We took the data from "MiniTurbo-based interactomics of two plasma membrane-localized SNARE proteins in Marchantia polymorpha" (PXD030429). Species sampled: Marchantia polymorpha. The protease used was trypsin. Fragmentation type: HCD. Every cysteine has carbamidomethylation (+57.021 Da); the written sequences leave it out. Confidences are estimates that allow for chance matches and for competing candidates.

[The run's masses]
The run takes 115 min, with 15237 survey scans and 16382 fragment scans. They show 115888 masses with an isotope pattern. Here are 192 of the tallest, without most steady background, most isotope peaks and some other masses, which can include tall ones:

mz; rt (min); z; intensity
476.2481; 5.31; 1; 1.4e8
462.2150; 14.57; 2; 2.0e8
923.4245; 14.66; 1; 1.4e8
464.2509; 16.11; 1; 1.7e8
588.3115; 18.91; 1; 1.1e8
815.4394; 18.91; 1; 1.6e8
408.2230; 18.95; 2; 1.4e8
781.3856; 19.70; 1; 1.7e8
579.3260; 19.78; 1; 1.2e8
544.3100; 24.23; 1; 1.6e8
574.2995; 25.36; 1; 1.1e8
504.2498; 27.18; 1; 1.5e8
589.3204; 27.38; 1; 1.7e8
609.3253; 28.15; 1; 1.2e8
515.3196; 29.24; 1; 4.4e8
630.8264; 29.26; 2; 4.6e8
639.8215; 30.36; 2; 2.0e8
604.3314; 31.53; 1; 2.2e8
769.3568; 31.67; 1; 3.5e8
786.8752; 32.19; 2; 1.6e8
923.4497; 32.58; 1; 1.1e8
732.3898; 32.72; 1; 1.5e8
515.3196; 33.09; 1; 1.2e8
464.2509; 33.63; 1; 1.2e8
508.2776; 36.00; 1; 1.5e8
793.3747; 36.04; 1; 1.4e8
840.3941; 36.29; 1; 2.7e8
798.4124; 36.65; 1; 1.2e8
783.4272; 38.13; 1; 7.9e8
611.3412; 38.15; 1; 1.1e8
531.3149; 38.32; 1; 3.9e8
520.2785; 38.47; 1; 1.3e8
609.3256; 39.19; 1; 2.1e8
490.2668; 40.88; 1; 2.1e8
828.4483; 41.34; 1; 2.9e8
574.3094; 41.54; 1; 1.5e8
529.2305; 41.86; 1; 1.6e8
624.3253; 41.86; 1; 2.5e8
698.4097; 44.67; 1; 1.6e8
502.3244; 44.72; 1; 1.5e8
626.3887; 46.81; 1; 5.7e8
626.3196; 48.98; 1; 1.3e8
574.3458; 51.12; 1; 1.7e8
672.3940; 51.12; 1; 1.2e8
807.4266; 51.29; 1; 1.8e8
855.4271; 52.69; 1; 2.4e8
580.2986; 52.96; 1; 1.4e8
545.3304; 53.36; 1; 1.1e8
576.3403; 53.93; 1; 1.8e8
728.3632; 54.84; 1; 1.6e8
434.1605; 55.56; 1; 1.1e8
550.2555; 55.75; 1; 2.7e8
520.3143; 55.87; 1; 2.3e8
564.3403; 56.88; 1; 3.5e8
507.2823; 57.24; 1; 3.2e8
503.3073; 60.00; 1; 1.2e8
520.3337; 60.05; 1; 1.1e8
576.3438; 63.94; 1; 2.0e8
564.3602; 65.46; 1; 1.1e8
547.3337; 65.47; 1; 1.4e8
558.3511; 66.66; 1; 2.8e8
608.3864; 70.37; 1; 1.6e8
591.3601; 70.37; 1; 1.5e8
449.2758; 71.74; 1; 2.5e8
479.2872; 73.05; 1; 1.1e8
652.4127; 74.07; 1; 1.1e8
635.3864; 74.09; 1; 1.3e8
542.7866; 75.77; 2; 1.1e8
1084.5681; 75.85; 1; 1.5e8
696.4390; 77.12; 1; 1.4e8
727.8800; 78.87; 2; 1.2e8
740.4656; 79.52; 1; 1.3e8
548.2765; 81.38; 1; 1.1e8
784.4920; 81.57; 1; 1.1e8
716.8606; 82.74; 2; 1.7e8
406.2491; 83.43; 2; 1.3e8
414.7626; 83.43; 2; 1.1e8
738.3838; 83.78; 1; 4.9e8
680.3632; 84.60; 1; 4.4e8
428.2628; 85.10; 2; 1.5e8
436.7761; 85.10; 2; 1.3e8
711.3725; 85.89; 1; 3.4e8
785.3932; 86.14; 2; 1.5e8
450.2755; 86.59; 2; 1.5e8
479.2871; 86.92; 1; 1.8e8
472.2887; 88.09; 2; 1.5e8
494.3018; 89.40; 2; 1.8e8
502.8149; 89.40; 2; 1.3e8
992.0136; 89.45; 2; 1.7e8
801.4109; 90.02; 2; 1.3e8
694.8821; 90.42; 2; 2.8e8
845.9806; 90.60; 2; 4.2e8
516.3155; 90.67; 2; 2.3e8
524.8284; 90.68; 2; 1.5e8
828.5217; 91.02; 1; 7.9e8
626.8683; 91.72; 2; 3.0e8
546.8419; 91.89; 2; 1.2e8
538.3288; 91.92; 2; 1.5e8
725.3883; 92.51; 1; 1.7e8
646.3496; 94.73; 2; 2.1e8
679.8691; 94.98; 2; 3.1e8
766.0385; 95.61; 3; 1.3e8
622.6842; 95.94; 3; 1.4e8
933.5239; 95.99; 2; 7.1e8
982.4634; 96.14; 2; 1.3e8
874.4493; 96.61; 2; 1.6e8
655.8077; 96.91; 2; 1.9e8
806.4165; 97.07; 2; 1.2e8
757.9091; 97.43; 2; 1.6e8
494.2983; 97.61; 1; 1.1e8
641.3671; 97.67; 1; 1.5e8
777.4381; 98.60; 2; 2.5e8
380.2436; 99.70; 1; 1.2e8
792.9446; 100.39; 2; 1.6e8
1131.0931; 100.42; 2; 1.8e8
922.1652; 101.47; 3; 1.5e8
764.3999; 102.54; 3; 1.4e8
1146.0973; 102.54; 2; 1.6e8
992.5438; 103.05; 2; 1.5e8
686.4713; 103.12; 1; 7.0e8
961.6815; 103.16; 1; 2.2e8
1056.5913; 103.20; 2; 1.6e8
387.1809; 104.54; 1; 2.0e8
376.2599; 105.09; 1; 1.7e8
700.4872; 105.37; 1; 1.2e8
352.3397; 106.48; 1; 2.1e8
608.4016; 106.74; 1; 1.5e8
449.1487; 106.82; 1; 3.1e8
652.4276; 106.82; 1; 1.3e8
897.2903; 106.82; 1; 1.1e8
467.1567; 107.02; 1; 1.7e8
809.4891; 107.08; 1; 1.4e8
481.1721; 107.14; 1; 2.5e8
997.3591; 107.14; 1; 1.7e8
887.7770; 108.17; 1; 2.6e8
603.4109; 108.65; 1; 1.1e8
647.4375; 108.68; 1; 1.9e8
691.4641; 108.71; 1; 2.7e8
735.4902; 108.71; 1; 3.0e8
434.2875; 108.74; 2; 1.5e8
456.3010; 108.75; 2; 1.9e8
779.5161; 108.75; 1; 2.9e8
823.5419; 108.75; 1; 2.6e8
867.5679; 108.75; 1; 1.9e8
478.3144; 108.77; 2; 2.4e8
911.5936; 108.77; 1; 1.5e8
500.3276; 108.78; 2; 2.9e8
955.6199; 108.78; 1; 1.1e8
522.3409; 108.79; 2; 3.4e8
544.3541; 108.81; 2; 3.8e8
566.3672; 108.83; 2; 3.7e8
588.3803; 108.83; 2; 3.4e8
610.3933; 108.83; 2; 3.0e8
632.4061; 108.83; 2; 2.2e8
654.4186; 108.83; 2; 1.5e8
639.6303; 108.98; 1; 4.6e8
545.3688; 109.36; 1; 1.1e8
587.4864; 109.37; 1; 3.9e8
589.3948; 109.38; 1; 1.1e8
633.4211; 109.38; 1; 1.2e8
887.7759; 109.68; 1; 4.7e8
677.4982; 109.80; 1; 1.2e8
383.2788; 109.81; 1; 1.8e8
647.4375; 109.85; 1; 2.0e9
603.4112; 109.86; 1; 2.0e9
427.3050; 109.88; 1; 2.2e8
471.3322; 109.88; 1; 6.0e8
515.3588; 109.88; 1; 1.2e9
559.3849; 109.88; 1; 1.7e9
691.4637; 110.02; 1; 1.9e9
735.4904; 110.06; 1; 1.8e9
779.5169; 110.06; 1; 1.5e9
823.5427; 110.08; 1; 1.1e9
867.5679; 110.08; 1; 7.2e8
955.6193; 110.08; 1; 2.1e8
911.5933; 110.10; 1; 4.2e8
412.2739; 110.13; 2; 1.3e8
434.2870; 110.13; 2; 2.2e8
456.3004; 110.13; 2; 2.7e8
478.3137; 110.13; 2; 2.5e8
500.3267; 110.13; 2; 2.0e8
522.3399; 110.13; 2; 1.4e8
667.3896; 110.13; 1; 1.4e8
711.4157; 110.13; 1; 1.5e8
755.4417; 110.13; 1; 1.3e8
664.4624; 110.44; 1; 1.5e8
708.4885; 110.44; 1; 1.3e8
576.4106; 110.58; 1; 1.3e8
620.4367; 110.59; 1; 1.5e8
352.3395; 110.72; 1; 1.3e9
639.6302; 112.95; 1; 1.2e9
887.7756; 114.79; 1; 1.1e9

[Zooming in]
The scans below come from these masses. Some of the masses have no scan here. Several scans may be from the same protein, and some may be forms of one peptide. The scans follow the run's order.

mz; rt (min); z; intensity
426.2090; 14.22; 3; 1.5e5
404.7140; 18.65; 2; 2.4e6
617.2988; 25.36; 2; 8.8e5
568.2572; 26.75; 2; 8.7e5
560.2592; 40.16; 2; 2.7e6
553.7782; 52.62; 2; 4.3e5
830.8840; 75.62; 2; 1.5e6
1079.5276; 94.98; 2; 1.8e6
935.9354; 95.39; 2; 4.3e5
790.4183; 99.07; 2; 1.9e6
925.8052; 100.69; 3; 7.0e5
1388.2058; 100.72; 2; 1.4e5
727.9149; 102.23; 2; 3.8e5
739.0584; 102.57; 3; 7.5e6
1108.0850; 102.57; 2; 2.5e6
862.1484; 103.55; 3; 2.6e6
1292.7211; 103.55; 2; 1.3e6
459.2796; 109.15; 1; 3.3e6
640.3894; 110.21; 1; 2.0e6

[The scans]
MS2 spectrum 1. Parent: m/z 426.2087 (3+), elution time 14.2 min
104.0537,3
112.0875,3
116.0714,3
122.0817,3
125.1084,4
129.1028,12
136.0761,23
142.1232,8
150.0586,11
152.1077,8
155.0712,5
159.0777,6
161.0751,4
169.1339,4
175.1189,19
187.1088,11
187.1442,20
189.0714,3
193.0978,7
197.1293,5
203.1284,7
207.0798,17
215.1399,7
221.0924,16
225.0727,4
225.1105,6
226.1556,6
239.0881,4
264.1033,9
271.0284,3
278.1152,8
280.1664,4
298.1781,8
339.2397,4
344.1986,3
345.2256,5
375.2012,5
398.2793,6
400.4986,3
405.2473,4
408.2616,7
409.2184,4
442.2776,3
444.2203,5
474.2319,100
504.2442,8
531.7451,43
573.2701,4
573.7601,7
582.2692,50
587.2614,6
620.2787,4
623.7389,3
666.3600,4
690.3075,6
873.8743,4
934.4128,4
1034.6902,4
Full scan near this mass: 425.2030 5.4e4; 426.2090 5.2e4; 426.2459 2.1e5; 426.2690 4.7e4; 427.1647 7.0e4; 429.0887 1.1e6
Peak assignments: y1 +R at 175.12, y3 +AE at 375.20, y4 +E at 504.24, y6 +AD at 690.31, y8^2 +TR at 474.23, y9^2 +D at 531.75, y10^2 +T at 582.27, b2 +LT at 215.14, y10-H2O^2 at 573.27, y10-NH3^2 at 573.76, b2-H2O at 197.13, a2 at 187.14, int(DTRA) at 444.22, imm. R-NH3 at 112.09
Match: LTDTRADEAER
P(correct): 0.99
From: Tr-type G domain-containing protein (AXG93_1040s1360, A0A176VGF7)

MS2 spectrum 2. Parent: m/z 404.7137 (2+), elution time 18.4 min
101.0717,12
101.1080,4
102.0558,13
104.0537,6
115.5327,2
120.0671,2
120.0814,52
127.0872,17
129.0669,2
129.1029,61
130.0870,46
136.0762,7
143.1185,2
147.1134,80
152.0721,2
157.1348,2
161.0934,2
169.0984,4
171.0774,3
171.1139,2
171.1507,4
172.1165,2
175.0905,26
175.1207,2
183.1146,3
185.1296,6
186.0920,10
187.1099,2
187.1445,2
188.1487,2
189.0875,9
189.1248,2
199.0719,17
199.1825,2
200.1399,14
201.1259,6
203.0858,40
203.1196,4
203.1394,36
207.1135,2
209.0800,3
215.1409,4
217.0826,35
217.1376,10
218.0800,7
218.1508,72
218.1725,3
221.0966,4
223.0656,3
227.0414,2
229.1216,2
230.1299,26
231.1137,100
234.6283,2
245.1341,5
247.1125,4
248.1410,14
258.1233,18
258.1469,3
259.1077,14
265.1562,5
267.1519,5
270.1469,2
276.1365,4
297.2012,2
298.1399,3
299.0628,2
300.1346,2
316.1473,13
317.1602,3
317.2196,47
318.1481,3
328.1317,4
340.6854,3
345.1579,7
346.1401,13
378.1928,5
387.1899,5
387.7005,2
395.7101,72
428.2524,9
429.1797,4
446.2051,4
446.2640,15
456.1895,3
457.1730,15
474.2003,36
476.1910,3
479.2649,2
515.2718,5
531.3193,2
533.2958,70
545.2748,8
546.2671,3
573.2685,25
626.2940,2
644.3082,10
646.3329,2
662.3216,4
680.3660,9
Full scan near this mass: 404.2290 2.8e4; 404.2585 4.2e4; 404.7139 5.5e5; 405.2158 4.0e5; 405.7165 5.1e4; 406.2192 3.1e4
Peak assignments: y1 +K at 147.11, y2 +A at 218.15, y3 +V at 317.22, y4 +E at 446.26, y5 +S at 533.30, y5^2 at 267.15, y6 +F at 680.37, y6^2 at 340.69, b2 +QF at 276.14, b6 at 662.32, y1-H2O at 129.10, y1-NH3 at 130.09, y2-H2O at 200.14, y2-NH3 at 201.13, y4-H2O at 428.25, y5-H2O^2 at 258.15, b2-H2O at 258.12, b2-NH3 at 259.11, b3-H2O at 345.16, b3-NH3 at 346.14, b4-H2O at 474.20, b5-H2O at 573.27, b6-H2O at 644.31, a1 at 101.07, a2 at 248.14, parent-H2O^2 at 395.71, int(VA-CO) at 143.12, int(VA) at 171.11, int(SE-CO) at 189.09, int(SE-H2O) at 199.07, int(SE) at 217.08, int(EV) at 229.12, int(SEVA) at 387.19, imm. K at 101.11, imm. E at 102.06, imm. F at 120.08
Match: QFSEVAK
P(correct): 0.99
From: Small ribosomal subunit protein uS5c (AXG93_4346s1010, A0A176WU79)

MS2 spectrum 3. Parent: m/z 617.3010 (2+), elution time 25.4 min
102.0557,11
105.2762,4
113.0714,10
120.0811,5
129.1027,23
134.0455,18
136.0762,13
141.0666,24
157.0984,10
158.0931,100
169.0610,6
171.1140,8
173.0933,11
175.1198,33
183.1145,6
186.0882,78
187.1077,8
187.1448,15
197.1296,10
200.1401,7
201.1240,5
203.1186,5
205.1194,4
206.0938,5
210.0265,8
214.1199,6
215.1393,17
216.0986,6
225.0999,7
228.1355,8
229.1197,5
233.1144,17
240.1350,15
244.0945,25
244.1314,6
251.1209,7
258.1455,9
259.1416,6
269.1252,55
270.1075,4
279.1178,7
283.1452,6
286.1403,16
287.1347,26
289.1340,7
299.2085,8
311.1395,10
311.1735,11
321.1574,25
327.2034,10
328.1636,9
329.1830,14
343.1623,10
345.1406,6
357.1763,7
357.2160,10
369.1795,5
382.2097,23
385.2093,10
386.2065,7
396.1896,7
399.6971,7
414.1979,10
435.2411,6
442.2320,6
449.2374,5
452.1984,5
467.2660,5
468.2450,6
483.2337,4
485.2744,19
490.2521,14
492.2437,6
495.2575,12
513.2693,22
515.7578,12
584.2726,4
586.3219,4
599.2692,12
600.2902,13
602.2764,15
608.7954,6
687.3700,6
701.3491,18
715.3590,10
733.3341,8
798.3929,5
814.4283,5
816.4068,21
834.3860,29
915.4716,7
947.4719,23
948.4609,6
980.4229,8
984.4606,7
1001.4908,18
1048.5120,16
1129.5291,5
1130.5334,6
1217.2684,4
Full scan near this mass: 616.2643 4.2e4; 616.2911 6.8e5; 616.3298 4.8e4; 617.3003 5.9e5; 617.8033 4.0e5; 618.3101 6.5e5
Peak assignments: y1 +D at 134.05, y2 +V at 233.11, y4 +KE at 490.25, y6 +NE at 733.33, y7 +T at 834.39, y8 +L at 947.47, y9 +T at 1048.51, b2 +NA at 186.09, b3 +T at 287.13, b9 at 1001.49, y5-NH3 at 602.28, y9-H2O^2 at 515.76, b2-NH3 at 169.06, b3-H2O at 269.13, b3-NH3 at 270.11, b4-H2O at 382.21, b9-NH3 at 984.46, b9-H2O^2 at 492.24, a2 at 158.09, a3 at 259.14, parent-NH3^2 at 608.80, int(LTN-H2O) at 311.17, int(LTN) at 329.18, int(TNE) at 345.14, int(KEV) at 357.22, imm. E at 102.06
Match: NATLTNEKEVD
P(correct): 0.99
From: Tr-type G domain-containing protein (AXG93_1040s1360, A0A176VGF7)

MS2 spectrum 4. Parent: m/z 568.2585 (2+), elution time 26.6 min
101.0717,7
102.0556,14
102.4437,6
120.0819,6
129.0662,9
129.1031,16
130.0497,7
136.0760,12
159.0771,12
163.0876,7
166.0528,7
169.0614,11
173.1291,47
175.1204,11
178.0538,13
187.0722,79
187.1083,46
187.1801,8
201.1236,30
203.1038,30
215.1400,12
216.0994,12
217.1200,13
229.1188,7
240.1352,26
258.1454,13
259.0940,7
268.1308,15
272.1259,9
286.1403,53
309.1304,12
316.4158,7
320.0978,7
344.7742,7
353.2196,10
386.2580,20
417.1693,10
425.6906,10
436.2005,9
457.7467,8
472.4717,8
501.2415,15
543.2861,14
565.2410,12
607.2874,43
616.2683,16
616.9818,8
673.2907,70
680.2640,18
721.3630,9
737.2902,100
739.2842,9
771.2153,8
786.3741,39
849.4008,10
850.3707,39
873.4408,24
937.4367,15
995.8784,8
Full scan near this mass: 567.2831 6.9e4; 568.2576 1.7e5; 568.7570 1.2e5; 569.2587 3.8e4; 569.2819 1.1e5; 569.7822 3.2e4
Peak assignments: y1 +R at 175.12, y3 +NM[Oxidation] at 436.20, y4 +E at 565.24, y5 +D at 680.26, y6 +G at 737.29, y7 +L at 850.37, y7^2 at 425.69, b2 +EG at 187.07, b3 +V at 286.14, y4-CH4SO at 501.24, y5-CH4SO at 616.27, y6-CH4SO at 673.29, y7-CH4SO at 786.37, y7-NH3^2 at 417.17, b2-H2O at 169.06, b3-H2O at 268.13, a1 at 102.06, a2 at 159.08, a3 at 258.15
Match: EGVLGDENM[Oxidation]R
P(correct): 0.99
From: Tr-type G domain-containing protein (AXG93_1040s1360, A0A176VGF7)

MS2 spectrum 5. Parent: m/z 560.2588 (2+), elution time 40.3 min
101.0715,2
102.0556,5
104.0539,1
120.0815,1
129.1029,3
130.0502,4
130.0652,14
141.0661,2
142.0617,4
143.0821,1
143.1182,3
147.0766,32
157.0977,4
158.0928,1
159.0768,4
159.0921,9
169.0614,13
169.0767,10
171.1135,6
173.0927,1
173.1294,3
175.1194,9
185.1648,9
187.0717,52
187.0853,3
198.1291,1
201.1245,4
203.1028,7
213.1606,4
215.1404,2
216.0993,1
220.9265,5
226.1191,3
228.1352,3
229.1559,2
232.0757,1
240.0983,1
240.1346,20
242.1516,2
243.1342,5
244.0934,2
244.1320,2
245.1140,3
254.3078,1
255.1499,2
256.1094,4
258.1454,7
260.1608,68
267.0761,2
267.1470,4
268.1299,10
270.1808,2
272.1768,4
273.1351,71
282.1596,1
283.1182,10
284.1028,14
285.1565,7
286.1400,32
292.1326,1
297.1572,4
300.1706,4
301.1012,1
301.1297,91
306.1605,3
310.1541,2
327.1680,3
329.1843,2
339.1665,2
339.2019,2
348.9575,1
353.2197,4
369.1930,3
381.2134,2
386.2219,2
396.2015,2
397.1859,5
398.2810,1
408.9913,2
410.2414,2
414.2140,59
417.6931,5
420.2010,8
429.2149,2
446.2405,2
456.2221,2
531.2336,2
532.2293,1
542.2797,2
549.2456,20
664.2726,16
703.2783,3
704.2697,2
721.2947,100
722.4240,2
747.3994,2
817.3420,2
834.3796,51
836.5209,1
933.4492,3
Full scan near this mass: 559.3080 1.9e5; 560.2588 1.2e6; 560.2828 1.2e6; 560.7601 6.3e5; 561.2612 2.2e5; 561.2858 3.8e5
Against scan 4, this peptide measures about 16.00 Da lighter. The peaks in common include that scan's b2, b3 and y1. Shifted by that mass: scan 4's y3 to 420.20, y4 to 549.25, y5 to 664.27, y6 to 721.29, y7 to 834.38.
Peak assignments: y1 +R at 175.12, y2 +M at 306.16, y3 +N at 420.20, y4 +E at 549.25, y5 +D at 664.27, y6 +G at 721.29, y7 +L at 834.38, y7^2 at 417.69, y8 +V at 933.45, b2 +EG at 187.07, b3 +V at 286.14, y1-NH3 at 158.09, y4-H2O at 531.23, y6-H2O at 703.28, y6-NH3 at 704.27, b2-H2O at 169.06, b3-H2O at 268.13, b4-H2O at 381.21, a1 at 102.06, a2 at 159.08, a3 at 258.15, int(GVL) at 270.18, imm. M at 104.05
Match: EGVLGDENMR
P(correct): 0.99
From: Tr-type G domain-containing protein (AXG93_1040s1360, A0A176VGF7)

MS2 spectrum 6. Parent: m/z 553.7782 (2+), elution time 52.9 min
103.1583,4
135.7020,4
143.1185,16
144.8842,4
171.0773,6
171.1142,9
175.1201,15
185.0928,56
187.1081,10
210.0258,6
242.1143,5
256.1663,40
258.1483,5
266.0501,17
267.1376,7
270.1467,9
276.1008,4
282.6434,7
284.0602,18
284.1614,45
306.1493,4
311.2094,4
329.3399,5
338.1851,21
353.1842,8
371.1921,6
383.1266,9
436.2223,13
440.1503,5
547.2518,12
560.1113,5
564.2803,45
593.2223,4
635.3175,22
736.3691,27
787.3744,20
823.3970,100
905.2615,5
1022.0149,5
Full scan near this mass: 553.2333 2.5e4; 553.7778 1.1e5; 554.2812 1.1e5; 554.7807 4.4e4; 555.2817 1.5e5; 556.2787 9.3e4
Peak assignments: y1 +R at 175.12, y2 +Y at 338.19, y4 +PE at 564.28, y5 +A at 635.32, y6 +T at 736.37, y7 +S at 823.40, b2 +[Acetyl]-AA at 185.09, b3 +V at 284.16, b4 +S at 371.19, y4-NH3 at 547.25, b4-H2O at 353.18, a3 at 256.17, int(AV-CO) at 143.12, int(AV) at 171.11, int(VS) at 187.11, int(AVS) at 258.15, int(TAP) at 270.15
Match: [Acetyl]-AAVSTAPEYR
P(correct): 0.99
From: RRM domain-containing protein (MARPO_0069s0062, A0A2R6WPF3)

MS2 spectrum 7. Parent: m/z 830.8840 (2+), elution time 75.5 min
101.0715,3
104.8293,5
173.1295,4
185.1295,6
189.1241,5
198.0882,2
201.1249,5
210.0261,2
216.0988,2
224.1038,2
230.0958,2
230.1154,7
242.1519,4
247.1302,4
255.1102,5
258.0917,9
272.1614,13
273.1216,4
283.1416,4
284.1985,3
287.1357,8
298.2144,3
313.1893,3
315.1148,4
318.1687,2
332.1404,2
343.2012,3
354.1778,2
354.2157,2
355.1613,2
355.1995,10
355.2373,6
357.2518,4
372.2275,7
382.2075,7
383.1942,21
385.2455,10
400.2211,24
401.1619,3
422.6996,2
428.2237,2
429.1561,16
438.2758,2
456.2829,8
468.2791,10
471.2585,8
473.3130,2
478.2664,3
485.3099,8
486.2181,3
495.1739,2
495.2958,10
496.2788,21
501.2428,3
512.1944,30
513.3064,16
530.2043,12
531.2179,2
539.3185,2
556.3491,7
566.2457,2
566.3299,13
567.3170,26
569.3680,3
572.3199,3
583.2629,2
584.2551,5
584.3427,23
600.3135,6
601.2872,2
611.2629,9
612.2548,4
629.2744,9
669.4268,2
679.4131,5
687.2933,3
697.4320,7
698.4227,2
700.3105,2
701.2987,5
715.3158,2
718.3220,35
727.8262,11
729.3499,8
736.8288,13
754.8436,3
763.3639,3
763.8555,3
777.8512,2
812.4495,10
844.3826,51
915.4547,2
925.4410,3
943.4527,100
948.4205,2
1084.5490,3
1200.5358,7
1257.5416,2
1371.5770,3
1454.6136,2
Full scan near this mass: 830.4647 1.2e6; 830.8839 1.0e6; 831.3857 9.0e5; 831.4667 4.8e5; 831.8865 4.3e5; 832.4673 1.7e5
Peak assignments: y2 +VA at 189.12, y7 at 718.32, b4 at 501.24, b5 +V at 600.31, b6 +E at 729.35, b7 +D at 844.38, b7^2 at 422.70, b8 +V at 943.45, b10 +PC at 1200.54, b13^2 +GNT at 736.83, y3-H2O at 272.16, y7-H2O at 700.31, y7-NH3 at 701.30, b8-H2O at 925.44, b13-H2O^2 at 727.83, b14-NH3^2 at 777.85, a5 at 572.32, a8 at 915.45, int(GNT-H2O) at 255.11, int(GNT) at 273.12, int(PCG) at 315.11, int(PCGN) at 429.16, int(PCGNT) at 530.20, int(PCGNTV) at 629.27, imm. Q at 101.07
Match: RQESVEDVPCGNTVA
P(correct): 0.99
From: Tr-type G domain-containing protein (AXG93_1040s1360, A0A176VGF7)

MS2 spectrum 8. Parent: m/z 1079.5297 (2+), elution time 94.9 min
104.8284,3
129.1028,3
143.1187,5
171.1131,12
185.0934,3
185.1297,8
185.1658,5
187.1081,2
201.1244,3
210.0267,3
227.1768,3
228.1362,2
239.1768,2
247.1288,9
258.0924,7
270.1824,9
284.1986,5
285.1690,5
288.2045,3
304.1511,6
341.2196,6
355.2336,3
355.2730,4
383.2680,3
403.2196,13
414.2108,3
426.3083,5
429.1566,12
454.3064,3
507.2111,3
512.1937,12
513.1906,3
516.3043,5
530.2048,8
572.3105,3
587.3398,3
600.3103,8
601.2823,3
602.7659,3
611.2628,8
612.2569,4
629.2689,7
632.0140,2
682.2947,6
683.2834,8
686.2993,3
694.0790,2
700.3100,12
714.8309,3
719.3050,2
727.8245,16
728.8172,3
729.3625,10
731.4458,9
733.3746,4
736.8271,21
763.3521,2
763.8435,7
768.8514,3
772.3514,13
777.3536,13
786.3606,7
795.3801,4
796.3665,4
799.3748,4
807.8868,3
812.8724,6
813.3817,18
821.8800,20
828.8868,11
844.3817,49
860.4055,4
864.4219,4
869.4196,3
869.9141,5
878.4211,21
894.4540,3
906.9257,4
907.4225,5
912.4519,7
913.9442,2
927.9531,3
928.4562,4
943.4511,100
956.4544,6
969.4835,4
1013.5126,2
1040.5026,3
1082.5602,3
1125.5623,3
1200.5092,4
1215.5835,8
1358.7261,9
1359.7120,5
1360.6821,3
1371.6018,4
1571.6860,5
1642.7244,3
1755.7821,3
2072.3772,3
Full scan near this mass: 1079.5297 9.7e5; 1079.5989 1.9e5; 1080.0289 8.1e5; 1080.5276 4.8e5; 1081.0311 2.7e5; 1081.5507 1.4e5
Against scan 7, the neutral mass is about 497.29 Da heavier. Shared peaks include that scan's b5, b7, b8 and b13^2.
Peak assignments: y2 +LD at 247.13, y3 +G at 304.15, y4 +V at 403.22, y5 +L at 516.30, y6 +A at 587.34, b2 +RQ at 285.17, b3 +E at 414.21, b5 +SV at 600.31, b7 +ED at 844.38, b8 +V at 943.45, b9 +P at 1040.50, b12 +CGN at 1371.60, b12^2 at 686.30, b13^2 +T at 736.83, b14^2 +V at 786.36, b15^2 +A at 821.88, b16^2 +L at 878.42, b17^2 +V at 927.95, b13-H2O^2 at 727.82, b14-H2O^2 at 777.35, b15-H2O^2 at 812.87, b16-H2O^2 at 869.42, b16-NH3^2 at 869.91, int(VA-CO) at 143.12, int(VA) at 171.11, int(AL) at 185.13, int(SV) at 187.11, int(TV) at 201.12, int(PC) at 258.09, int(LVG) at 270.18, int(VAL) at 284.20, int(ALVG) at 341.22, int(VALV) at 383.27, int(PCGN) at 429.16, int(PCGNT) at 530.20, int(PCGNTV) at 629.27, b17^2 isotope at 928.46
Match: RQESVEDVPCGNTVALVGLD
P(correct): 0.99
From: Tr-type G domain-containing protein (AXG93_1040s1360, A0A176VGF7)

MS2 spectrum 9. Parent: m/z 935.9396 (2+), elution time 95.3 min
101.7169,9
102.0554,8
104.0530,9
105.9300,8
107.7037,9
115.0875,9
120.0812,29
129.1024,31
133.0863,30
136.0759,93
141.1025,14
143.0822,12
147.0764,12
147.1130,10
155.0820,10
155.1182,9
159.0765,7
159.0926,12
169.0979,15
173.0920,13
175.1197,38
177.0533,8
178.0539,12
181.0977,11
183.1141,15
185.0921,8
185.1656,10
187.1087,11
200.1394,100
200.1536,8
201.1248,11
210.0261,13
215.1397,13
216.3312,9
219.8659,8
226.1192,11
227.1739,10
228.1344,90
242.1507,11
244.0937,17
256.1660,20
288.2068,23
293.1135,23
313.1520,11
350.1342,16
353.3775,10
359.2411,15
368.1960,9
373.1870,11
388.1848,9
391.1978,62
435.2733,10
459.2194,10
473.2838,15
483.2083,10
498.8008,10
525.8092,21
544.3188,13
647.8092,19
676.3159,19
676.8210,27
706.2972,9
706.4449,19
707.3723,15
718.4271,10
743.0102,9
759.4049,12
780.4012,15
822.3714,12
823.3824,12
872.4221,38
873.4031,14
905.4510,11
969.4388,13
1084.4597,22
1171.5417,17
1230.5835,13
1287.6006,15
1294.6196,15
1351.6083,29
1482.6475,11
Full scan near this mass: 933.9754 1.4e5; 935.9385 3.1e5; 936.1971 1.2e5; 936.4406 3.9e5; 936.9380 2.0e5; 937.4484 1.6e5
Peak assignments: y1 +R at 175.12, y2 +I at 288.21, y3 +A at 359.24, y4 +N at 473.28, y5 +A at 544.32, y6 +Y at 707.37, y8 +DM[Oxidation] at 969.44, y9 +D at 1084.46, y11 +PL at 1294.62, y11^2 at 647.81, y12 +G at 1351.61, y12^2 at 676.32, y14^2 +YE at 822.37, b2 +NL at 228.13, b3 +Y at 391.20, y8-CH4SO at 905.45, b3-H2O at 373.19, a2 at 200.14, int(GP) at 155.08, int(YE) at 293.11, int(YEG) at 350.13, imm. E at 102.06, imm. M at 104.05, imm. Y at 136.08, y12^2 isotope at 676.82
Match: NLYEGPLDDM[Oxidation]YANAIR
P(correct): 0.99
From: Tr-type G domain-containing protein (AXG93_1040s1360, A0A176VGF7)

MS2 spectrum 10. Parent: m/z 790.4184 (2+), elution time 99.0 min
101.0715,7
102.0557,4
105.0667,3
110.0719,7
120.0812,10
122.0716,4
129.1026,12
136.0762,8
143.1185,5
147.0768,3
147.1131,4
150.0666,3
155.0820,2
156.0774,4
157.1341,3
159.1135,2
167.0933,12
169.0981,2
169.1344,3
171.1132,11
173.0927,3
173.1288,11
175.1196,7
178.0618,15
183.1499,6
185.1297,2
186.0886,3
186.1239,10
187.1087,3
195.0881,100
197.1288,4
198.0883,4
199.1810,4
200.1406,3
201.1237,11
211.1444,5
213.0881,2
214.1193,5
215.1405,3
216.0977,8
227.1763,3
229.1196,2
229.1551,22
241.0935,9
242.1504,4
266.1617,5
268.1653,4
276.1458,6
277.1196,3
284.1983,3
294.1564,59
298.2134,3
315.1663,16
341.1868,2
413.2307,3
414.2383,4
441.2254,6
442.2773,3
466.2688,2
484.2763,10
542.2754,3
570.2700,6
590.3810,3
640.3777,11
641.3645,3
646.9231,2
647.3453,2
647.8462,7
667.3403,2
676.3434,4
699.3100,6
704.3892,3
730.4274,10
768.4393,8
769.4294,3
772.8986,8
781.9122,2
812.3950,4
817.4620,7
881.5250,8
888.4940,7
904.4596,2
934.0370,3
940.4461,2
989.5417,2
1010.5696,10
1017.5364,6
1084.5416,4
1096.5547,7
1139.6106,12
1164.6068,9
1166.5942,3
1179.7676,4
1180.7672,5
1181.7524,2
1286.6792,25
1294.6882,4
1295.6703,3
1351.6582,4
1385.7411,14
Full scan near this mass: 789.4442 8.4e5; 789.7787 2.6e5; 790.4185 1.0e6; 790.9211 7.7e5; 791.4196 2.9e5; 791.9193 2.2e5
Peak assignments: y2 +PL at 229.16, y5 +PGT at 484.28, y6 +R at 640.38, y7 +Q at 768.44, y8 +I at 881.53, y9 +E at 1010.57, y10 +E at 1139.61, y11 +F at 1286.68, y12 +V at 1385.74, b2 +GH at 195.09, b3 +V at 294.16, b4 +F at 441.23, b5 +E at 570.27, b6 +E at 699.31, b7 +I at 812.40, b8 +Q at 940.45, b9 +R at 1096.55, b12 +PGT at 1351.66, b12^2 at 676.34, y2-H2O at 211.14, y5-H2O at 466.27, b3-H2O at 276.15, b12-H2O^2 at 667.34, a2 at 167.09, a3 at 266.16, a4 at 413.23, a5 at 542.28, parent-NH3^2 at 781.91, int(PG) at 155.08, int(IQ) at 242.15, int(FE) at 277.12, imm. Q at 101.07, imm. E at 102.06, imm. H at 110.07, imm. F at 120.08
Match: GHVFEEIQRPGTPL
P(correct): 0.99
From: Tr-type G domain-containing protein (AXG93_1040s1360, A0A176VGF7)

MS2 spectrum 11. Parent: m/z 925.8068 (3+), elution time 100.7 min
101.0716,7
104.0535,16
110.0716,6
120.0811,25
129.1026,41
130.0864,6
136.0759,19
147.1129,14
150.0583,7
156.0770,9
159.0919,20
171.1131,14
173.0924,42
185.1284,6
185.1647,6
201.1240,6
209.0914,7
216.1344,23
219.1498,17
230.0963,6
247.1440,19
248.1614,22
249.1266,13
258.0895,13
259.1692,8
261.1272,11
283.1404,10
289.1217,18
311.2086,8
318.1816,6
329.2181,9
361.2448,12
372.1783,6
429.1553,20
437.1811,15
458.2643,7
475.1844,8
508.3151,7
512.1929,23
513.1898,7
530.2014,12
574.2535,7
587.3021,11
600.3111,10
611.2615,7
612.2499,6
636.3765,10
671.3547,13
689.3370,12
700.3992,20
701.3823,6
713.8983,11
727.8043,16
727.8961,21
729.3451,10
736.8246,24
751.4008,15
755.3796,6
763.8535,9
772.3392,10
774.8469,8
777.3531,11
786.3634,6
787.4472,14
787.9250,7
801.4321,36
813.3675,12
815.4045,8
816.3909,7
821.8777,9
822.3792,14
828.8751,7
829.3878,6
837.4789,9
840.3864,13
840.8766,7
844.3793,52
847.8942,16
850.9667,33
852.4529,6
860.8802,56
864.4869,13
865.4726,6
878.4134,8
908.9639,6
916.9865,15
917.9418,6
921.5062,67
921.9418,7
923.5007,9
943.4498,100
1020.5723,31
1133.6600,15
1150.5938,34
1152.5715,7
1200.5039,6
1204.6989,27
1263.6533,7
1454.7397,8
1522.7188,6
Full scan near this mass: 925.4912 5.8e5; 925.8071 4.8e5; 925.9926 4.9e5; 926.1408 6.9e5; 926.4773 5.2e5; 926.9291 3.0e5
Against scan 8, the neutral mass is about 617.35 Da heavier. Shared peaks include scan 8's b5, b7, b8, b13^2, b14^2, b15^2 and b16^2. Shifted by that mass: scan 8's y2 to 864.49 (y7 here), y3 to 921.51 (y8 here), y4 to 1020.57 (y9 here), y5 to 1133.66 (y10 here), y6 to 1204.70 (y11 here).
Peak assignments: y1 +K at 147.11, y2 +T at 248.16, y3 +I at 361.24, y4 +F at 508.32, y5 +Q at 636.38, y6 +D at 751.40, y7 +L at 864.49, y8 +G at 921.51, y9 +V at 1020.57, y10 +L at 1133.66, y11 +A at 1204.70, y17^2 at 916.99, b5 at 600.31, b6 +E at 729.35, b7 +D at 844.38, b8 +V at 943.45, b13^2 at 736.82, b14^2 +V at 786.36, b15^2 +A at 821.88, b16^2 +L at 878.41, y1-H2O at 129.10, y1-NH3 at 130.09, b14-H2O^2 at 777.35, b15-NH3^2 at 813.37, a7 at 816.39, int(PCGN) at 429.16, int(PCGNT) at 530.20, imm. Q at 101.07, imm. F at 120.08, b15^2 isotope at 822.38
Match: RQESVEDVPCGNTVALVGLDQFITK
P(correct): 0.99
From: Tr-type G domain-containing protein (AXG93_1040s1360, A0A176VGF7)

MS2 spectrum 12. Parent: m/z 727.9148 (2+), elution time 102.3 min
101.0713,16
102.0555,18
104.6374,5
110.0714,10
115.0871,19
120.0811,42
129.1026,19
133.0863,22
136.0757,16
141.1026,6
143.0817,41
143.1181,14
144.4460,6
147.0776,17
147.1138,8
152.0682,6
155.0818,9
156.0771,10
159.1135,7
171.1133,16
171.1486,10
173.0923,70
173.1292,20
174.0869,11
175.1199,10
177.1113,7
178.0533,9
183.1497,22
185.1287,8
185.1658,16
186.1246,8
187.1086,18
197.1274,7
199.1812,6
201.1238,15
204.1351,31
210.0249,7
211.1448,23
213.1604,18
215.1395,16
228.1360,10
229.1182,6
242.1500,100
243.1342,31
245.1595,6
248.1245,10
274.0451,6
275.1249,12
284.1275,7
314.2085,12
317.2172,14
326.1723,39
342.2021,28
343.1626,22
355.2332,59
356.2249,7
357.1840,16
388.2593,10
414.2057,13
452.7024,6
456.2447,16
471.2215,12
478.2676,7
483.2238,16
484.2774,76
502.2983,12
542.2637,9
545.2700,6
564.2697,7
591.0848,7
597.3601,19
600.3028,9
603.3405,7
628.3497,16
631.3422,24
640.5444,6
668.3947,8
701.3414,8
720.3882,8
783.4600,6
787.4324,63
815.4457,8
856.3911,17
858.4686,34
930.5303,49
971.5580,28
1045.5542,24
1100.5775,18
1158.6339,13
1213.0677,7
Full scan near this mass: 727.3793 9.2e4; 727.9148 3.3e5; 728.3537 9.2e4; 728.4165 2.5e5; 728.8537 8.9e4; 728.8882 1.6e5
Peak assignments: y1 +K at 147.11, y2 +G at 204.14, y3 +L at 317.22, y4 +A at 388.26, y5 +N at 502.30, y6 +E at 631.34, y8 +GV at 787.43, y9 +A at 858.47, y10 +L at 971.56, b1 +[Carbamyl]-V at 143.08, b2 +V at 242.15, b3 +L at 355.23, b4 +E at 484.28, b5 +L at 597.36, b6 +A at 668.39, y1-H2O at 129.10, y2-H2O at 186.12, y2-NH3 at 187.11, a1 at 115.09, int(AGV) at 228.14, int(VLE) at 342.20, int(VEN) at 343.16, imm. E at 102.06
Match: [Carbamyl]-VVLELAGVENALGK
P(correct): 0.90
From: Small ribosomal subunit protein uS5c (AXG93_4346s1010, A0A176WU79)

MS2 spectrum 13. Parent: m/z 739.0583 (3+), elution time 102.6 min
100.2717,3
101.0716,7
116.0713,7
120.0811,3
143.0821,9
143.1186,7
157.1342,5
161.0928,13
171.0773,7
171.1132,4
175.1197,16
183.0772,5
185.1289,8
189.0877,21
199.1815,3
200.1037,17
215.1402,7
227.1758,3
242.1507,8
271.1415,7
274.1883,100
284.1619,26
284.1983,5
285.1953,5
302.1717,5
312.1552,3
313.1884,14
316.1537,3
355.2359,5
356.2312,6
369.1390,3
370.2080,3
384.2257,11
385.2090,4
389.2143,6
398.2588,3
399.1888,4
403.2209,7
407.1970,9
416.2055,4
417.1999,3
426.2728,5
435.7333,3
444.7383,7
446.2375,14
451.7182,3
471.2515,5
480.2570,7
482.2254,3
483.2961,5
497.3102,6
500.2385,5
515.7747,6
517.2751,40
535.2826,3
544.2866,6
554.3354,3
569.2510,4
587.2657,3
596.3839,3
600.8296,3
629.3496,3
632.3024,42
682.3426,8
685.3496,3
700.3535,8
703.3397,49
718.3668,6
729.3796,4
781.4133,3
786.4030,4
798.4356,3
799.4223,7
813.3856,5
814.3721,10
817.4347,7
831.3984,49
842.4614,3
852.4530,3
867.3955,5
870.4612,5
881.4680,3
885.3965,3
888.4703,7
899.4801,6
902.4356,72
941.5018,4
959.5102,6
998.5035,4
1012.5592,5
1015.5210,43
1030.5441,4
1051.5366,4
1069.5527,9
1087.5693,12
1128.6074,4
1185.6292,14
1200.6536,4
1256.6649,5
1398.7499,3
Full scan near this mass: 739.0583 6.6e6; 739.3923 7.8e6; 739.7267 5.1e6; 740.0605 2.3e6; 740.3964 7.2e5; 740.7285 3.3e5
Peak assignments: y1 +R at 175.12, y2 +V at 274.19, y3 +D at 389.21, y4 +G at 446.24, y5 +A at 517.28, y6 +D at 632.30, y7 +A at 703.34, y8 +Q at 831.40, y8^2 at 416.21, y9 +A at 902.44, y9^2 at 451.72, y10 +I at 1015.52, y11 +I at 1128.61, y12 +G at 1185.63, y13 +A at 1256.66, y15 +AA at 1398.75, b2 +ST at 189.09, b3 +L at 302.17, b4 +T at 403.22, b7 +DSL at 718.37, b8 +V at 817.43, b9 +A at 888.47, b10 +A at 959.51, b11 +A at 1030.54, b12 +G at 1087.57, b13 +I at 1200.65, y8-H2O at 813.39, y8-NH3 at 814.37, y8-H2O^2 at 407.20, y10-NH3 at 998.50, b2-H2O at 171.08, b3-H2O at 284.16, b4-H2O at 385.21, b5-H2O at 500.24, b6-H2O at 587.27, b7-H2O at 700.35, b8-H2O at 799.42, b9-H2O at 870.46, b10-H2O at 941.50, b12-H2O at 1069.55, a2 at 161.09, int(AA) at 143.08, int(VA-CO) at 143.12, int(IA-CO) at 157.13, int(VA) at 171.11, int(IA) at 185.13, int(II-CO) at 199.18, int(AQ) at 200.10, int(TL) at 215.14, int(II) at 227.18, int(VAA) at 242.15, int(AQA) at 271.14, int(LVA) at 284.20, int(IAQ) at 313.19, int(DSL) at 316.15, int(LVAA) at 355.24, int(IAQA) at 384.23, int(LTDS) at 417.20, int(IIAQ) at 426.27, imm. Q at 101.07
Match: STLTDSLVAAAGIIAQADAGDVR
P(correct): 0.99
From: Tr-type G domain-containing protein (AXG93_1040s1360, A0A176VGF7)

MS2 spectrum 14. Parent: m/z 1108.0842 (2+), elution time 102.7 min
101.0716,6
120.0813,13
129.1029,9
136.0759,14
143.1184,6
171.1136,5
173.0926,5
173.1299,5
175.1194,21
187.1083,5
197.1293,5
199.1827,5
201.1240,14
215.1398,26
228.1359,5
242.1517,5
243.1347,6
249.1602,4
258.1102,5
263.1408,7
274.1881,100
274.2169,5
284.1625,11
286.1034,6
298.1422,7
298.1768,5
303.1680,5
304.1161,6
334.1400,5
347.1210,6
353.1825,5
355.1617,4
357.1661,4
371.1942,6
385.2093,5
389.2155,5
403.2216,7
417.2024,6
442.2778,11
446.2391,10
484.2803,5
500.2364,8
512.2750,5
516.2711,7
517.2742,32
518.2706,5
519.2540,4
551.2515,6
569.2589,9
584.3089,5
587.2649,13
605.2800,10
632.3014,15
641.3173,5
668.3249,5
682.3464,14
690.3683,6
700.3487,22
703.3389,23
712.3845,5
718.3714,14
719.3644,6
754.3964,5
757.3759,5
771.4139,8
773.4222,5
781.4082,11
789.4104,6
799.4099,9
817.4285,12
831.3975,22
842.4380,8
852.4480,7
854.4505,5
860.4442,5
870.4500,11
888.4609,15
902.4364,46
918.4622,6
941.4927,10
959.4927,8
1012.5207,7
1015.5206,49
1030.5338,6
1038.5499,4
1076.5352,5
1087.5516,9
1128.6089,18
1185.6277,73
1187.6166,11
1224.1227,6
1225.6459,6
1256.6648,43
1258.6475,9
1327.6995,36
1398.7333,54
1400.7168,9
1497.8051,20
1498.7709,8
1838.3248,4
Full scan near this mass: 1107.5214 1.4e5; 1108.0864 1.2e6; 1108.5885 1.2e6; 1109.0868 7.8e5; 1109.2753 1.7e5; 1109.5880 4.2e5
The same neutral mass as scan 13, at another charge and at about the same time. Recurring here: scan 13's y7, y8, y9, y10, y11, y12, y13 and y15.
Peak assignments: y1 +R at 175.12, y2 +V at 274.19, y3 +D at 389.22, y4 +G at 446.24, y5 +A at 517.27, y6 +D at 632.30, y7 +A at 703.34, y8 +Q at 831.40, y9 +A at 902.44, y10 +I at 1015.52, y11 +I at 1128.61, y12 +G at 1185.63, y13 +A at 1256.66, y14 +A at 1327.70, y15 +A at 1398.73, y16 +V at 1497.81, b4 at 403.22, b6 +DS at 605.28, b7 +L at 718.37, b8 +V at 817.43, b9 +A at 888.46, b11 +AA at 1030.53, y12-H2O^2 at 584.31, b3-H2O at 284.16, b4-H2O at 385.21, b5-H2O at 500.24, b6-H2O at 587.26, b7-H2O at 700.35, b9-H2O at 870.45, b10-H2O at 941.49, a7 at 690.37, int(VA-CO) at 143.12, int(VA) at 171.11, int(SL-CO) at 173.13, int(TL-H2O) at 197.13, int(SL) at 201.12, int(TL) at 215.14, int(VAA) at 242.15, int(ADA) at 258.11, int(TDS-H2O) at 286.10, int(TDS) at 304.12, int(LTDS) at 417.20, imm. Q at 101.07
Match: STLTDSLVAAAGIIAQADAGDVR
P(correct): 0.99
From: Tr-type G domain-containing protein (AXG93_1040s1360, A0A176VGF7)

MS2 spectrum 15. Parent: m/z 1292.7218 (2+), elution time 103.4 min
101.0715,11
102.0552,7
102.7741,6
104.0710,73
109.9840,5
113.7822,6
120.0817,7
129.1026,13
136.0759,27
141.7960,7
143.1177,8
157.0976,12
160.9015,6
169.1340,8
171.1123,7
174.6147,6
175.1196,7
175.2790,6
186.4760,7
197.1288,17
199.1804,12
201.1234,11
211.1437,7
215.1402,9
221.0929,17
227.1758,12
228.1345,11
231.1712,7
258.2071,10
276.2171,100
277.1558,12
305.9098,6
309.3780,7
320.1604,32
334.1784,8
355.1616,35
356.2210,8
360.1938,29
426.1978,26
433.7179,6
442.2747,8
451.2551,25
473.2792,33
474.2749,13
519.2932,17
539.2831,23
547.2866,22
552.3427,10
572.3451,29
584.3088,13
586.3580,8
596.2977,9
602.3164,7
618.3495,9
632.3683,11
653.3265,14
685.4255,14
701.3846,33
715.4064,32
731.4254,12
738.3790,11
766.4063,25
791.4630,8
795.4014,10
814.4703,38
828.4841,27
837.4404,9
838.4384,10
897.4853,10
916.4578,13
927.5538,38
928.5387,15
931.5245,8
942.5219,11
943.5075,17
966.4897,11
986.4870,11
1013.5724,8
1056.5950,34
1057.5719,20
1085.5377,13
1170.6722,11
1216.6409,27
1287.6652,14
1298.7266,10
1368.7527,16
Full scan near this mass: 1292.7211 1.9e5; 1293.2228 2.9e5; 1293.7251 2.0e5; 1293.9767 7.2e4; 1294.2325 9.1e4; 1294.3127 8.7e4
Peak assignments: y2 +VL at 231.17, y4 +YG at 451.26, y8 at 791.46, y12 at 1216.64, b2 +LL at 227.18, b3 +E at 356.22, b5 +PV at 552.34, b6 +Y at 715.41, b7 +L at 828.48, b8 +V at 927.55, b9 +E at 1056.60, b12 +IQA at 1368.75, a2 at 199.18, int(LGG) at 228.13, int(YGV) at 320.16, int(GIY) at 334.18, int(PEQ) at 355.16, int(PVY) at 360.19, int(QAPE) at 426.20, int(PVYL) at 473.28, int(PEQAL) at 539.28, int(PVYLV) at 572.35, int(PVYLVE) at 701.38, imm. Q at 101.07, imm. E at 102.06, imm. Y at 136.08
Match: LLEPVYLVEIQAPEQALGGIYGVL
P(correct): 0.90
From: Tr-type G domain-containing protein (AXG93_1040s1360, A0A176VGF7)

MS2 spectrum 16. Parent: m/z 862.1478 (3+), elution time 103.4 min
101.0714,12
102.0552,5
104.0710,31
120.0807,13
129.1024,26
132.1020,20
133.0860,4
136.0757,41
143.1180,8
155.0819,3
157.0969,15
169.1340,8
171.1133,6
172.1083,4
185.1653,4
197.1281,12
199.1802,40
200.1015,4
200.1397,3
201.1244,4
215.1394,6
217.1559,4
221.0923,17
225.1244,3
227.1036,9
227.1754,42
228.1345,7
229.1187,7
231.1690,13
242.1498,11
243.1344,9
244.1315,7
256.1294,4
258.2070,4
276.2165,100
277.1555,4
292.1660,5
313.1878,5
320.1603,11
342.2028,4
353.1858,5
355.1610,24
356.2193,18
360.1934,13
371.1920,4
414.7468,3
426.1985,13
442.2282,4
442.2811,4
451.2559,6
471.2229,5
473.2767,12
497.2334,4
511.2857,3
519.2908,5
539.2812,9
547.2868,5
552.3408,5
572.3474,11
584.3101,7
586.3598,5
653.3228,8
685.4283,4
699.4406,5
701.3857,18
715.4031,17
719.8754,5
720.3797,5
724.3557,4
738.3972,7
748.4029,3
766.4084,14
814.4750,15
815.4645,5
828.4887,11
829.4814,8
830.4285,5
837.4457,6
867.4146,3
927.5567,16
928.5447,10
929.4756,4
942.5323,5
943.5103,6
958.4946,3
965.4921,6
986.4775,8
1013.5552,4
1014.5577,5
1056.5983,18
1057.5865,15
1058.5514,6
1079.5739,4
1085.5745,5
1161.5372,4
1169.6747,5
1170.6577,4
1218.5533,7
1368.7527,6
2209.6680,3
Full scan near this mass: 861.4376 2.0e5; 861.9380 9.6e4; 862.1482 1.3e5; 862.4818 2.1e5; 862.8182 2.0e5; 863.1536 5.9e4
The same neutral mass as scan 15, at another charge and at about the same time. The peaks in common include that scan's b3, b5, b6, b7, b8, b9, y2 and y4.
Peak assignments: y1 +L at 132.10, y2 +V at 231.17, y4 +YG at 451.26, b2 +LL at 227.18, b3 +E at 356.22, b5 +PV at 552.34, b6 +Y at 715.40, b7 +L at 828.49, b8 +V at 927.56, b9 +E at 1056.60, b10 +I at 1169.67, a2 at 199.18, int(LGG) at 228.13, int(ALG) at 242.15, int(IQA) at 313.19, int(YGV) at 320.16, int(LVE) at 342.20, int(PEQ) at 355.16, int(PVY) at 360.19, int(EIQ) at 371.19, int(QAPE) at 426.20, int(EIQA) at 442.23, int(PVYL) at 473.28, int(PEQAL) at 539.28, int(PVYLV) at 572.35, int(PVYLVE) at 701.39, imm. Q at 101.07, imm. E at 102.06, imm. Y at 136.08
Match: LLEPVYLVEIQAPEQALGGIYGVL
P(correct): 0.99
From: Tr-type G domain-containing protein (AXG93_1040s1360, A0A176VGF7)

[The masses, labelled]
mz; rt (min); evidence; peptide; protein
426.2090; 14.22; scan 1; LTDTRADEAER; Tr-type G domain-containing protein (A0A176VGF7)
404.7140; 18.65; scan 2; QFSEVAK; Small ribosomal subunit protein uS5c (A0A176WU79)
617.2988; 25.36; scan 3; NATLTNEKEVD; Tr-type G domain-containing protein (A0A176VGF7)
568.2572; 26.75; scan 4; EGVLGDENM[Oxidation]R; Tr-type G domain-containing protein (A0A176VGF7)
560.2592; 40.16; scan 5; EGVLGDENMR; Tr-type G domain-containing protein (A0A176VGF7)
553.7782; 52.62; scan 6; [Acetyl]-AAVSTAPEYR; RRM domain-containing protein (A0A2R6WPF3)
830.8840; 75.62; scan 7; RQESVEDVPCGNTVA; Tr-type G domain-containing protein (A0A176VGF7)
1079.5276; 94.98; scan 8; RQESVEDVPCGNTVALVGLD; Tr-type G domain-containing protein (A0A176VGF7)
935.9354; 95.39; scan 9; NLYEGPLDDM[Oxidation]YANAIR; Tr-type G domain-containing protein (A0A176VGF7)
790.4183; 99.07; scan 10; GHVFEEIQRPGTPL; Tr-type G domain-containing protein (A0A176VGF7)
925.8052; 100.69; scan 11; RQESVEDVPCGNTVALVGLDQFITK; Tr-type G domain-containing protein (A0A176VGF7)
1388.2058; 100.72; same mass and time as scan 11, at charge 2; RQESVEDVPCGNTVALVGLDQFITK; Tr-type G domain-containing protein (A0A176VGF7)
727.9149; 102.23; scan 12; [Carbamyl]-VVLELAGVENALGK; Small ribosomal subunit protein uS5c (A0A176WU79)
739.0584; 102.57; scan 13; STLTDSLVAAAGIIAQADAGDVR; Tr-type G domain-containing protein (A0A176VGF7)
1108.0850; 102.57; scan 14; STLTDSLVAAAGIIAQADAGDVR; Tr-type G domain-containing protein (A0A176VGF7)
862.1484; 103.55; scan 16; LLEPVYLVEIQAPEQALGGIYGVL; Tr-type G domain-containing protein (A0A176VGF7)
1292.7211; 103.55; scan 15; LLEPVYLVEIQAPEQALGGIYGVL; Tr-type G domain-containing protein (A0A176VGF7)
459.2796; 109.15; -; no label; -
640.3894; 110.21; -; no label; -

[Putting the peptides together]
- Scans 1, 3, 4, 5, 7, 8, 9, 10, 11, 13, 14, 15 and 16: 10 peptides of Tr-type G domain-containing protein (AXG93_1040s1360, A0A176VGF7). These scans cover residues 33-66, 353-368, 439-474, 674-683, 725-748 and 753-766 of its 843 residues.
- Scans 2 and 12: 2 peptides of Small ribosomal subunit protein uS5c (AXG93_4346s1010, A0A176WU79). These scans cover residues 258-271 and 294-300 of its 311 residues.